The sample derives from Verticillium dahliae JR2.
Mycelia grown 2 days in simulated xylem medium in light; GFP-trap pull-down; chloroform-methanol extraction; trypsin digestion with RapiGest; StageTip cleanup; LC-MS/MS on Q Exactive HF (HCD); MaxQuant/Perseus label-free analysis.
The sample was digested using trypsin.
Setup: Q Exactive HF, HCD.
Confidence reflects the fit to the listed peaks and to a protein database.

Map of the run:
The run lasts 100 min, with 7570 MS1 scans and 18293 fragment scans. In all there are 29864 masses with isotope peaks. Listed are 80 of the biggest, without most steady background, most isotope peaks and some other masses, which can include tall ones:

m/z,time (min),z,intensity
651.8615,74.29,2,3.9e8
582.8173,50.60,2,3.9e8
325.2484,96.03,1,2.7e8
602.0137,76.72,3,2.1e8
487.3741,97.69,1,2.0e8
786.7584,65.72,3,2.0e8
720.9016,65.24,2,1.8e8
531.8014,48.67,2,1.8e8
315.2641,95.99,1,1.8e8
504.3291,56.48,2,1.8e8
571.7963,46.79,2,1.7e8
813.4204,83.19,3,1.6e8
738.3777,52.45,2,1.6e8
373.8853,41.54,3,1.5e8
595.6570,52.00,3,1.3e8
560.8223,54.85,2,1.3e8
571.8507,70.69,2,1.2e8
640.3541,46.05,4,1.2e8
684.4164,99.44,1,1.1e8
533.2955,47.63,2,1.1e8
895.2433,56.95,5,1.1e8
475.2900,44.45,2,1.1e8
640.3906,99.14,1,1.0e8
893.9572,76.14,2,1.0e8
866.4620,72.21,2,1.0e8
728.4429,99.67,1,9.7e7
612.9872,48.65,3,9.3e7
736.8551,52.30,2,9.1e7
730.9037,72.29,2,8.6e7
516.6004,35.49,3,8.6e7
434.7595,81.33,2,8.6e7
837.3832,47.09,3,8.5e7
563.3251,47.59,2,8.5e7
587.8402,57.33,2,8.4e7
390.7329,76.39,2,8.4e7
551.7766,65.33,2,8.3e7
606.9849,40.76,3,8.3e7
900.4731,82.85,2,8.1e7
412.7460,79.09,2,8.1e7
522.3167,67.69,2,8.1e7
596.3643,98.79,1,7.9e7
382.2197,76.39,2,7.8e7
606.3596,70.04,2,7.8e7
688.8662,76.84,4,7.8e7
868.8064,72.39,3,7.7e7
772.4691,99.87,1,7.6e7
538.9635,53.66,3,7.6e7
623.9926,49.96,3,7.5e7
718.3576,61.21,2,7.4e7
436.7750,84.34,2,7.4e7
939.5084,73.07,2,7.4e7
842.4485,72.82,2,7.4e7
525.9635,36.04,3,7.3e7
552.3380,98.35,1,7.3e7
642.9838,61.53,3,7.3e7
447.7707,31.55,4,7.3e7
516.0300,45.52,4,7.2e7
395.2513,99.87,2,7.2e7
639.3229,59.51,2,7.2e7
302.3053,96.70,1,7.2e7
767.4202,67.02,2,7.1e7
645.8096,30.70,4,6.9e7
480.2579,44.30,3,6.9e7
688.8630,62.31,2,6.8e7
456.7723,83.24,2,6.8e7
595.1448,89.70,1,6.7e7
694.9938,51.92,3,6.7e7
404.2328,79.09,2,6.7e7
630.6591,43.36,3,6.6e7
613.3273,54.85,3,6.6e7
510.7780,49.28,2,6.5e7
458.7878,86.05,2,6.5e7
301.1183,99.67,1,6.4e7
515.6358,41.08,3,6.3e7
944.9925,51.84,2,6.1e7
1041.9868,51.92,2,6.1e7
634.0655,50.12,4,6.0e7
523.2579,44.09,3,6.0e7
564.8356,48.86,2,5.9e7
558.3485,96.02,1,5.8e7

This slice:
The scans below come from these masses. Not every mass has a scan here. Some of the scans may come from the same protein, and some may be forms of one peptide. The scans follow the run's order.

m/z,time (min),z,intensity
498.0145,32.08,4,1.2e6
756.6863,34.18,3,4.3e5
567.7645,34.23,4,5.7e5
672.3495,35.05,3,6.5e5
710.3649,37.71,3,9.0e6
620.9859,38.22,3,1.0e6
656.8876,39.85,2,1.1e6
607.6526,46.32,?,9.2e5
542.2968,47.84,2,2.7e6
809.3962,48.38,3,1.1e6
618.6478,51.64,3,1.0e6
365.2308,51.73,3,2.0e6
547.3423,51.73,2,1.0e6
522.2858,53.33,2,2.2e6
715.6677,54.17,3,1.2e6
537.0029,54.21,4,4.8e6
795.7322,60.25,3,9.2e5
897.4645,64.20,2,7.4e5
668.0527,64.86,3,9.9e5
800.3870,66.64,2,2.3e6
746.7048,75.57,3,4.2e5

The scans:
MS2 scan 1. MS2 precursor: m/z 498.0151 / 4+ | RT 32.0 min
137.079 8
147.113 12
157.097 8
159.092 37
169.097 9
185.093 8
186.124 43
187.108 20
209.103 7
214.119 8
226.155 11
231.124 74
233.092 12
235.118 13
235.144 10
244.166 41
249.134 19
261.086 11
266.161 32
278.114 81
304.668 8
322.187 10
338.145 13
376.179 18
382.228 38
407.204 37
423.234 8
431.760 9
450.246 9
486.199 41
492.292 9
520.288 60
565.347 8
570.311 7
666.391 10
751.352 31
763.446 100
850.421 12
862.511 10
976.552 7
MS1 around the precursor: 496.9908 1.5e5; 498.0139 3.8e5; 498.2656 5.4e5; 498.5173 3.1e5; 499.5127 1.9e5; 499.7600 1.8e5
Match: KHPSWDVYNVPTHALPK (99%)
Identified fragments: y1 (147.113) | PS-28 internal (157.097) | imm. W (159.092) | PS internal (185.093) | NV-28 internal (186.124) | HA internal (209.103) | NV internal (214.119) | y2-18 (226.155) | HP internal (235.118) | y2 (244.166) | b2-17 (249.134) | b2 (266.161) | YN internal (278.114) | HAL internal (322.187) | b6^2 (376.179) | y7^2 (382.228) | PTHA internal (407.204) | THAL internal (423.234) | y8^2 (431.760) | b4 (450.246) | PSWD internal (486.199) | PTHAL internal (520.288) | y5 (565.347) | y10^2 (570.311) | y6 (666.391) | b6 (751.352) | y7 (763.446) | b7 (850.421) | y8 (862.511) | y9 (976.552)

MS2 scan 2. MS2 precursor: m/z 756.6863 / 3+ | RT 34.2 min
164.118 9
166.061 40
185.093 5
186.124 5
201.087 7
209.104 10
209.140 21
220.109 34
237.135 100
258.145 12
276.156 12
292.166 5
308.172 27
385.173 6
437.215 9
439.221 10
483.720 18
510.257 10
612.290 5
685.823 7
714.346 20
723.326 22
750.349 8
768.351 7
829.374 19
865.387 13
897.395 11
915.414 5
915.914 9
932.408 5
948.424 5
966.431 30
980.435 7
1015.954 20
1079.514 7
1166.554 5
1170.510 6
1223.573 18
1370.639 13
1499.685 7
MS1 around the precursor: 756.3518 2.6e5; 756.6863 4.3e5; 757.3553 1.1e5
Match: VHAETTEEFGSIHDGFAYEK isolated at M+1 (99%)
Identified fragments: AE internal (201.087) | HA internal (209.104) | a2 (209.140) | b2 (237.135) | y2-18 (258.145) | y2 (276.156) | b3 (308.172) | b4 (437.215) | y3 (439.221) | y8^2 (483.720) | y4 (510.257) | y11^2 (612.290) | y12^2 (685.823) | y6 (714.346) | y19^3 (723.326) | y13^2 (750.349) | b7 (768.351) | y7 (829.374) | y15^2 (865.387) | b8 (897.395) | y16^2 (915.914) | y8-18 (948.424) | y8 (966.431) | y17^2 (980.435) | y18^2 (1015.954) | y9 (1079.514) | y10 (1166.554) | b11-18 (1170.510) | y11 (1223.573) | y12 (1370.639) | y13 (1499.685)

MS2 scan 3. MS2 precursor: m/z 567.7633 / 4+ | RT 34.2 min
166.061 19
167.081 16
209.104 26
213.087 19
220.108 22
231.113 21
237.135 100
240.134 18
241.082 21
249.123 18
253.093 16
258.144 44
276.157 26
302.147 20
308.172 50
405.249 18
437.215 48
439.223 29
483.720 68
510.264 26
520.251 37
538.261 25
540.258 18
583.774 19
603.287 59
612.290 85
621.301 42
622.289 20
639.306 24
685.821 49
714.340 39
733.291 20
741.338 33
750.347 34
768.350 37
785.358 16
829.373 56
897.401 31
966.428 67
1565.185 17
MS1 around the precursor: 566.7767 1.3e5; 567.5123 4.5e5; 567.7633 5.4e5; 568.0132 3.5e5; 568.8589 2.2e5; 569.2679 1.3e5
Match: VHAETTEEFGSIHDGFAYEK isolated at M+1 (99%)
Identified fragments: HA internal (209.104) | b2 (237.135) | HD internal (253.093) | y2-18 (258.144) | y2 (276.157) | b3 (308.172) | b4 (437.215) | y3 (439.223) | y8^2 (483.720) | y4 (510.264) | b5-18 (520.251) | b5 (538.261) | y9^2 (540.258) | y10^2 (583.774) | y11-18^2 (603.287) | y11^2 (612.290) | b6-18 (621.301) | b6 (639.306) | y12^2 (685.821) | y6 (714.340) | y13-18^2 (741.338) | y13^2 (750.347) | b7 (768.350) | y7 (829.373) | b8 (897.401) | y8 (966.428)

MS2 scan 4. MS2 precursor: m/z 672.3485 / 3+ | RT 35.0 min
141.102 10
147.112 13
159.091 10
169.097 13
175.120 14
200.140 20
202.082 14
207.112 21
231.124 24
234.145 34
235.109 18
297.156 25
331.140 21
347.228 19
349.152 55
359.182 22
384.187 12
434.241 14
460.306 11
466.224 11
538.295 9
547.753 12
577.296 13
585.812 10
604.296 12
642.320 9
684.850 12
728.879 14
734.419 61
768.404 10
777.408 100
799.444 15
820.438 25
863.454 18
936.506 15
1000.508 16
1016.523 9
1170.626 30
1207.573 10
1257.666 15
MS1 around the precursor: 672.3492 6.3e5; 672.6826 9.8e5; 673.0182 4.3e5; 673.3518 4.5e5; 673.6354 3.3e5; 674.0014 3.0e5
Match: FSNLPAQSPHNQAYLLSK (99%)
Identified fragments: PA-28 internal (141.102) | y1 (147.112) | PA internal (169.097) | SN internal (202.082) | a2 (207.112) | y2 (234.145) | b2 (235.109) | PAQ internal (297.156) | b3-18 (331.140) | y3 (347.228) | b3 (349.152) | PAQS internal (384.187) | y4 (460.306) | y10-17^2 (577.296) | y10^2 (585.812) | y12-17^2 (684.850) | y13^2 (728.879) | y14-18^2 (768.404) | y14^2 (777.408) | y8 (936.506) | y10 (1170.626) | y11 (1257.666)

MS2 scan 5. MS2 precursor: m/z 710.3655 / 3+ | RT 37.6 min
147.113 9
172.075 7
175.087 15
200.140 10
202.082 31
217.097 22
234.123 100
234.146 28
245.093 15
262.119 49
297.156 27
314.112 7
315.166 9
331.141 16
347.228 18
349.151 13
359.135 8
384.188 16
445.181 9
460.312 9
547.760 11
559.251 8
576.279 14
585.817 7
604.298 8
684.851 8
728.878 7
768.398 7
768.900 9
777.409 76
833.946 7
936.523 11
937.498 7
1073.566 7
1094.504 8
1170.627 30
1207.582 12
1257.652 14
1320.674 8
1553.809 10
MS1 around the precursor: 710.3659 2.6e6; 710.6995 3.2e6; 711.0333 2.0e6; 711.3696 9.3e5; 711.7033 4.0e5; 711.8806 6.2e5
Relative to scan 4, this peptide measures about 114.05 Da heavier. The peaks in common include scan 4's y3, y4, y8, y10, y10^2, y11, y13^2 and y14^2. Shifted by that mass: that scan's b2 to 349.151 (b3 here).
Match: NFSNLPAQSPHNQAYLLSK (99%)
Identified fragments: y1 (147.113) | SN internal (202.082) | a2 (234.123) | y2 (234.146) | b2-17 (245.093) | b2 (262.119) | PAQ internal (297.156) | SNL internal (315.166) | b3-18 (331.141) | y3 (347.228) | b3 (349.151) | PAQS internal (384.188) | b4-18 (445.181) | y4 (460.312) | b5-17 (559.251) | b5 (576.279) | y10^2 (585.817) | y12-17^2 (684.851) | y13^2 (728.878) | y14-18^2 (768.398) | y14-17^2 (768.900) | y14^2 (777.409) | y15^2 (833.946) | y8 (936.523) | y9 (1073.566) | y10 (1170.627) | y11 (1257.652) | y14 (1553.809)

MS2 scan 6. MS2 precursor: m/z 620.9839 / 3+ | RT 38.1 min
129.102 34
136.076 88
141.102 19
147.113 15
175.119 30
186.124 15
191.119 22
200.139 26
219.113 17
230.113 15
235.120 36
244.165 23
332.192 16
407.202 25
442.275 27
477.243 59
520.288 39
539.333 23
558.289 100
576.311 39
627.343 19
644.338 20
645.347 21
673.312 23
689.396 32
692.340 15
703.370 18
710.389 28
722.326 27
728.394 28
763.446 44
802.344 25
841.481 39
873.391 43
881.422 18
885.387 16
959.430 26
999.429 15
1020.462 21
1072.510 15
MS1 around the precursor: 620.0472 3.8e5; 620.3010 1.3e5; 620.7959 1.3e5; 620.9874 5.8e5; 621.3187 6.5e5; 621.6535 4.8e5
Relative to scan 1, this peptide measures about 128.10 Da lighter. Shared peaks include scan 1's y1, y2 and y7. Moved by the same mass: that scan's b7 to 722.326 (b6 here).
Match: HPSWDVYNVPTHALPK (90%)
Identified fragments: y1-18 (129.102) | imm. Y (136.076) | y1 (147.113) | b2 (235.120) | y2 (244.165) | PTHA internal (407.202) | PTHAL internal (520.288) | b6 (722.326) | y7 (763.446) | b7 (885.387) | b8 (999.429)

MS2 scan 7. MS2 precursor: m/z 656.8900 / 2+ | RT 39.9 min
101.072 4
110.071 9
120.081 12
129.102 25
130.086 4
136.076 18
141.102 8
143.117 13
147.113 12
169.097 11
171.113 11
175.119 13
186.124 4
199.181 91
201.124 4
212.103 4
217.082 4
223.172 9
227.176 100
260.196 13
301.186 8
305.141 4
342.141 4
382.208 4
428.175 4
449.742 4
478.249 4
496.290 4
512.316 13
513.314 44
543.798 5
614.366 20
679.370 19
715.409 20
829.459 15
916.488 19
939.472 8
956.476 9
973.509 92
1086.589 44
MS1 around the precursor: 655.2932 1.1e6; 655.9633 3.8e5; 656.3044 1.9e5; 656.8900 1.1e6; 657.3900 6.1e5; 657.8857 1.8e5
Match: ILIGSNTTPAGLR (90%)
Identified fragments: PA-28 internal (141.102) | IG-28 internal (143.117) | PA internal (169.097) | IG internal (171.113) | y1 (175.119) | a2 (199.181) | b2 (227.176) | y9-18^2 (449.742) | y10-18^2 (478.249) | y5-17 (496.290) | y5 (513.314) | y11^2 (543.798) | y6 (614.366) | y7 (715.409) | y8 (829.459) | y9 (916.488) | y10-17 (956.476) | y10 (973.509) | y11 (1086.589)

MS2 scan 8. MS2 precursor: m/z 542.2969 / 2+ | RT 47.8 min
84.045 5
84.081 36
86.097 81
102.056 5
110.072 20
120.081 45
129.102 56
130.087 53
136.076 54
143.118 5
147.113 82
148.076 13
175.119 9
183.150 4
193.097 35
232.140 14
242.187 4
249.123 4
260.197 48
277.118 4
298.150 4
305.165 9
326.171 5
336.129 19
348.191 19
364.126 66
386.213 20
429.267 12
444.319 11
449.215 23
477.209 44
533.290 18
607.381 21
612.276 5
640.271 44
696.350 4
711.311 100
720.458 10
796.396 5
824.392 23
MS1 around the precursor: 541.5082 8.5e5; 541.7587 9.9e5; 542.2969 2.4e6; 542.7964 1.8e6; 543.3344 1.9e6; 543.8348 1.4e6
Match: [Gln->pyro-Glu]-QDHLYAILK (99%)
Identified fragments: a1 (84.045) | imm. K-17 (84.081) | imm. L/I (86.097) | imm. H (110.072) | y1-18 (129.102) | y1-17 (130.087) | imm. Y (136.076) | y1 (147.113) | y2-18 (242.187) | y2 (260.197) | a3 (336.129) | LYA internal (348.191) | b3 (364.126) | y7^2 (429.267) | y4 (444.319) | a4 (449.215) | b4 (477.209) | precursor-18^2 (533.290) | y5 (607.381) | a5 (612.276) | b5 (640.271) | b6 (711.311) | y6 (720.458) | a7 (796.396) | b7 (824.392)

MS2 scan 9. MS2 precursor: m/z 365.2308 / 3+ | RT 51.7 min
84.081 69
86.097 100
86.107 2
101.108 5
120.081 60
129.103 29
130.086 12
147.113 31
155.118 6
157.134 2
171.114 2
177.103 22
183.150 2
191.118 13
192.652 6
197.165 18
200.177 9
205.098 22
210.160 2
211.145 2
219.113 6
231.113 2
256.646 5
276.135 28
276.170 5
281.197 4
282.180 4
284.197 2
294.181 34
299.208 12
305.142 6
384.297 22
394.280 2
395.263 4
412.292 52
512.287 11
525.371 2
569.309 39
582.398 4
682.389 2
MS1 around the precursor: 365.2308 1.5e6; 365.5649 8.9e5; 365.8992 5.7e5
Match: KVAILGFAFK (99%)
Identified fragments: imm. K-17 (84.081) | imm. L/I (86.097) | a1 (101.108) | imm. F (120.081) | y1-18 (129.103) | y1-17 (130.086) | y1 (147.113) | VA internal (171.114) | GF-28 internal (177.103) | FA-28 internal (191.118) | a2 (200.177) | GF internal (205.098) | b2-18 (210.160) | b2-17 (211.145) | FA internal (219.113) | y4^2 (256.646) | GFA internal (276.135) | y2-18 (276.170) | b3-18 (281.197) | b3-17 (282.180) | VAI internal (284.197) | y2 (294.181) | b3 (299.208) | a4 (384.297) | b4-18 (394.280) | b4-17 (395.263) | b4 (412.292) | y4 (512.287) | b5 (525.371) | y5 (569.309) | b6 (582.398) | y6 (682.389)

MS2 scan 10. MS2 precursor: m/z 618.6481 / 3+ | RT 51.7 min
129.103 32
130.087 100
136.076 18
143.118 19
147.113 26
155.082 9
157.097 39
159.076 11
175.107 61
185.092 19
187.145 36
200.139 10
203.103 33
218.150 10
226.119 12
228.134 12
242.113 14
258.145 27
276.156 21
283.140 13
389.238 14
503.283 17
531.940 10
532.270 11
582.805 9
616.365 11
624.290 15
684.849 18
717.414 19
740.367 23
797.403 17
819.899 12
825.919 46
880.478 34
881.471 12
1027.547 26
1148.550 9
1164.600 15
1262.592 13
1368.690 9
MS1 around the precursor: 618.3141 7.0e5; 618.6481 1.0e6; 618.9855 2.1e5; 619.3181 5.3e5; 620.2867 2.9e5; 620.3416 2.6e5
Match: TTGPQGFHFYTLNLEK isolated at M+1 (99%)
Identified fragments: y1-18 (129.103) | y1-17 (130.087) | imm. Y (136.076) | y1 (147.113) | GP internal (155.082) | TG internal (159.076) | a2 (175.107) | b2-18 (185.092) | LN-28 internal (200.139) | b2 (203.103) | PQ internal (226.119) | LN internal (228.134) | b3-18 (242.113) | y2-18 (258.145) | y2 (276.156) | GPQ internal (283.140) | y3 (389.238) | y4 (503.283) | y13^3 (531.940) | y13^3 13C (532.270) | y9^2 (582.805) | y5 (616.365) | y11^2 (684.849) | y6 (717.414) | y12-17^2 (740.367) | y13^2 (797.403) | y14^2 (825.919) | y7 (880.478) | y8 (1027.547) | y9 (1164.600) | y11 (1368.690)

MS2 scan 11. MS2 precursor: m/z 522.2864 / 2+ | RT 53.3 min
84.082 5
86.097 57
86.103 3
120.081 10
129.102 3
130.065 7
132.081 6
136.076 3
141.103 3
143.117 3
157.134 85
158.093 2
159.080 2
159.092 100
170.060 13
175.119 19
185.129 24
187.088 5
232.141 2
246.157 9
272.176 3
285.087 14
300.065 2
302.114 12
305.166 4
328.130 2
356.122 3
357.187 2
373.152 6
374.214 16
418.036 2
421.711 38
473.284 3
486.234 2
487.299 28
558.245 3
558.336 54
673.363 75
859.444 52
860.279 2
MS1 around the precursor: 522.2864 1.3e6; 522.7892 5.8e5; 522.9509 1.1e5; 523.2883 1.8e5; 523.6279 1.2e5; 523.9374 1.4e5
Match: ALWDALQAR (99%)
Identified fragments: imm. L/I (86.097) | a2 (157.134) | y1-17 (158.093) | imm. W (159.092) | y1 (175.119) | b2 (185.129) | y2 (246.157) | WD internal (302.114) | y3-17 (357.187) | WDA internal (373.152) | y3 (374.214) | y7-17^2 (421.711) | b4 (486.234) | y4 (487.299) | y5 (558.336) | y6 (673.363) | y7 (859.444)

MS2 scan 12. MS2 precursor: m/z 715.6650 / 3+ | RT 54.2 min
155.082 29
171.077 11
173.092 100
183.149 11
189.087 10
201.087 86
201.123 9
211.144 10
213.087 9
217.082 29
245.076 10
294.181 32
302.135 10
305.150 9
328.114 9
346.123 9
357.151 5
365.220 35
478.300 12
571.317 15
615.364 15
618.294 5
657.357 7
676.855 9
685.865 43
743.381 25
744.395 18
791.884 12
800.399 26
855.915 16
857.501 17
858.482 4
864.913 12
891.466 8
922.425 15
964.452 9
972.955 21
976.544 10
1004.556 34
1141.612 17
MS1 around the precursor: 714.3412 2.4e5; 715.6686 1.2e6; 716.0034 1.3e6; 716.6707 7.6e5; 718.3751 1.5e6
Match: AETDENN[Deamidated]GTAHFLEHLAFK (98%)
Identified fragments: a2 (173.092) | TD-28 internal (189.087) | b2 (201.087) | TD internal (217.082) | DE internal (245.076) | y2 (294.181) | b3 (302.135) | ETD-18 internal (328.114) | ETD internal (346.123) | y3 (365.220) | y4 (478.300) | y9^2 (571.317) | y5 (615.364) | y11^2 (657.357) | y12-18^2 (676.855) | y12^2 (685.865) | y13^2 (743.381) | y6 (744.395) | y14-17^2 (791.884) | y14^2 (800.399) | y15-18^2 (855.915) | y7 (857.501) | y15^2 (864.913) | y16^2 (922.425) | y17-17^2 (964.452) | y17^2 (972.955) | y8 (1004.556) | y9 (1141.612)

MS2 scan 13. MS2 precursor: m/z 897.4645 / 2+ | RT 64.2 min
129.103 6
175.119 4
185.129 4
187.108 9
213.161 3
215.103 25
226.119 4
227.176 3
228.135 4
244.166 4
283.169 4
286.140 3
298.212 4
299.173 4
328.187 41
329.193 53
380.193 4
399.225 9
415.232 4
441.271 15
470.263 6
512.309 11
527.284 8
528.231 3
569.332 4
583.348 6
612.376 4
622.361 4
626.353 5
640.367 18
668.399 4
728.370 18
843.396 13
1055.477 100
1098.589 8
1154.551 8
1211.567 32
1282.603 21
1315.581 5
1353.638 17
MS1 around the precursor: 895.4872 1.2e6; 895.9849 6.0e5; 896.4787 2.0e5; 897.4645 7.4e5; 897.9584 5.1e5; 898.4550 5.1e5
Match: DVLLAAGVPDDLGNDGPR (90%)
Identified fragments: y1 (175.119) | LA internal (185.129) | a2 (187.108) | VL internal (213.161) | b2 (215.103) | LL internal (227.176) | AGV internal (228.135) | DLG internal (286.140) | LLA internal (298.212) | AAGV internal (299.173) | b3 (328.187) | y3 (329.193) | b4 (441.271) | b5 (512.309) | b6 (583.348) | a7 (612.376) | b7-18 (622.361) | b7 (640.367) | y7 (728.370) | y8 (843.396) | y10 (1055.477) | y11 (1154.551) | y12 (1211.567) | y13 (1282.603) | y14 (1353.638)

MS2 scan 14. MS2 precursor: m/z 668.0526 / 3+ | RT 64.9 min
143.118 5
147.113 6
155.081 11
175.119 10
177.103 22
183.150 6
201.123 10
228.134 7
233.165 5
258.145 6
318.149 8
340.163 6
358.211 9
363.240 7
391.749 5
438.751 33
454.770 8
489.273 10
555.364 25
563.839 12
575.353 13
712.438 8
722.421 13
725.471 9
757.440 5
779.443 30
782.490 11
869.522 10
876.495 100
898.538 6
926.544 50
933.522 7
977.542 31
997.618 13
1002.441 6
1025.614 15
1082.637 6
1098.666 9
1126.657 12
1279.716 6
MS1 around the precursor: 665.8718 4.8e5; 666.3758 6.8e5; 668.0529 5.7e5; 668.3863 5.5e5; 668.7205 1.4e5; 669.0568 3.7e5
Match: RVSLVLGGSGVTPGFSLLSR (99%)
Identified fragments: PG internal (155.081) | y1 (175.119) | SL internal (201.123) | LGG internal (228.134) | GVT internal (258.145) | y3-17 (358.211) | b7^2 (363.240) | b8^2 (391.749) | y8^2 (438.751) | b10-18^2 (454.770) | y9^2 (489.273) | b5 (555.364) | b12^2 (563.839) | y5 (575.353) | y6 (722.421) | b7 (725.471) | y7 (779.443) | b8 (782.490) | b9 (869.522) | y8 (876.495) | b10 (926.544) | y9 (977.542) | a11 (997.618) | b11 (1025.614) | a12 (1098.666) | b12 (1126.657)

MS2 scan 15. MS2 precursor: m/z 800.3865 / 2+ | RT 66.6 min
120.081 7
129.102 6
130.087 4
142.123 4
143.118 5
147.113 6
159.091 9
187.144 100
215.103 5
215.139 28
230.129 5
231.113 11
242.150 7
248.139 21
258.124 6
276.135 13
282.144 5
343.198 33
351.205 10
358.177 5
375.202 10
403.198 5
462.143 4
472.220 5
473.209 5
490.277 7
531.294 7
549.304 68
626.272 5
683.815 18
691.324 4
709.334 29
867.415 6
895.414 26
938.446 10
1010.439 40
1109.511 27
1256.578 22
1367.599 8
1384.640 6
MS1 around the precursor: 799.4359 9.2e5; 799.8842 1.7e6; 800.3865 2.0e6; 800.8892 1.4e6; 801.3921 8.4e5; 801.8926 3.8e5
Match: TIQFVDWC[Carbamidomethyl]PTGFK isolated at M+1 (90%)
Identified fragments: imm. F (120.081) | y1-18 (129.102) | y1-17 (130.087) | y1 (147.113) | imm. W (159.091) | a2 (187.144) | VD internal (215.103) | b2 (215.139) | IQ internal (242.150) | QF-28 internal (248.139) | QF internal (276.135) | b3 (343.198) | y3 (351.205) | QFV internal (375.202) | PTGF internal (403.198) | DWC[Carbamidomethyl] internal (462.143) | y5-18 (531.294) | y5 (549.304) | y11-18^2 (683.815) | y6-18 (691.324) | y6 (709.334) | y7 (895.414) | y8 (1010.439) | y9 (1109.511) | y10 (1256.578) | y11-17 (1367.599) | y11 (1384.640)

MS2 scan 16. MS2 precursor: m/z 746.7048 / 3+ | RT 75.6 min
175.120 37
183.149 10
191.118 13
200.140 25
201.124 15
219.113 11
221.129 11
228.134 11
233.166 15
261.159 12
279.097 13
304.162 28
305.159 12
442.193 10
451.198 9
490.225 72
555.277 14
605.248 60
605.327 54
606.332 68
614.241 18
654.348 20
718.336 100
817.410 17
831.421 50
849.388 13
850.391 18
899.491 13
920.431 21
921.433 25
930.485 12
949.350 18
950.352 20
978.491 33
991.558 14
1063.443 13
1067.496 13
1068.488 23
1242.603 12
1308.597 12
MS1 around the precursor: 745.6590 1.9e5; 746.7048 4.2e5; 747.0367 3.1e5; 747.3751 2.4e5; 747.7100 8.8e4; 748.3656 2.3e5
Match: GPTGEIVYLGN[Deamidated]GTFLIDGEER (90%)
Identified fragments: y1 (175.120) | a3 (228.134) | FL-28 internal (233.166) | FL internal (261.159) | y2 (304.162) | b5 (442.193) | y4 (490.225) | b6 (555.277) | y5 (605.248) | b7 (654.348) | y6 (718.336) | b8 (817.410) | y7 (831.421) | b9 (930.485) | y8 (978.491) | b13-18 (1242.603) | y12 (1308.597)

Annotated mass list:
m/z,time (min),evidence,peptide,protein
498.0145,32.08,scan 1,KHPSWDVYNVPTHALPK,Uncharacterized protein (A0A444RML8)
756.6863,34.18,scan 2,VHAETTEEFGSIHDGFAYEK isolated at M+1,Nitrate reductase [NADPH] (A0AA45AK91)
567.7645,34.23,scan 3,VHAETTEEFGSIHDGFAYEK isolated at M+1,Nitrate reductase [NADPH] (A0AA45AK91)
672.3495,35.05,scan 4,FSNLPAQSPHNQAYLLSK,mitochondrial processing peptidase (A0A2J8CFV5)
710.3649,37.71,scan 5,NFSNLPAQSPHNQAYLLSK,mitochondrial processing peptidase (A0A2J8CFV5)
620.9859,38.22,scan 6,HPSWDVYNVPTHALPK,Uncharacterized protein (A0A444RML8)
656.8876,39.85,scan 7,ILIGSNTTPAGLR,UDP-glucose 6-dehydrogenase (A0AA44WFT5)
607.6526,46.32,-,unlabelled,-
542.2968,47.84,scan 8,[Gln->pyro-Glu]-QDHLYAILK,"2,3-bisphosphoglycerate-independent phosphoglycerate mutase (A0A2J8C680)"
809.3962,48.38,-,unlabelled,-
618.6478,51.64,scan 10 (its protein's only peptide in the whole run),TTGPQGFHFYTLNLEK isolated at M+1,MTHFR SAM-binding regulatory domain-containing protein (A0A366NYS4) (rests on one peptide)
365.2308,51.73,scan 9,KVAILGFAFK,UDP-glucose 6-dehydrogenase (A0AA44WFT5)
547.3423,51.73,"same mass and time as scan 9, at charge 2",KVAILGFAFK,UDP-glucose 6-dehydrogenase (A0AA44WFT5)
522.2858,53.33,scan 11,ALWDALQAR,Phosphomevalonate kinase (A0AA44WI12)
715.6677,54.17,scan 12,AETDENN[Deamidated]GTAHFLEHLAFK,mitochondrial processing peptidase (A0A2J8CFV5)
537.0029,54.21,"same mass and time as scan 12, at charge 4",AETDENN[Deamidated]GTAHFLEHLAFK,mitochondrial processing peptidase (A0A2J8CFV5)
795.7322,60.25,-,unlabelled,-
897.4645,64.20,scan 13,DVLLAAGVPDDLGNDGPR,Nitrate reductase [NADPH] (A0AA45AK91)
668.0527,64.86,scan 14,RVSLVLGGSGVTPGFSLLSR,Nitrate reductase [NADPH] (A0AA45AK91)
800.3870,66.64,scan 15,TIQFVDWC[Carbamidomethyl]PTGFK isolated at M+1,-
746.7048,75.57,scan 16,GPTGEIVYLGN[Deamidated]GTFLIDGEER,Nitrate reductase [NADPH] (A0AA45AK91)

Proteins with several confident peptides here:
- Scans 1 and 6: 2 peptides of Uncharacterized protein (VDGE_07791, A0A444RML8). These scans cover residues 16-32 of its 189 residues.
- Scans 2, 3, 13, 14 and 16: 4 peptides of Nitrate reductase [NADPH] (BJF96_g6685, A0AA45AK91). These scans cover residues 354-371, 710-729, 912-932 and 936-955 of its 1064 residues.
- Scans 4, 5 and 12: 3 peptides of mitochondrial processing peptidase (BJF96_g809, A0A2J8CFV5). These scans cover residues 72-90 and 240-258 of its 473 residues.
- Scans 7 and 9: 2 peptides of UDP-glucose 6-dehydrogenase (BJF96_g5730, A0AA44WFT5). These scans cover residues 266-278 and 418-427 of its 638 residues.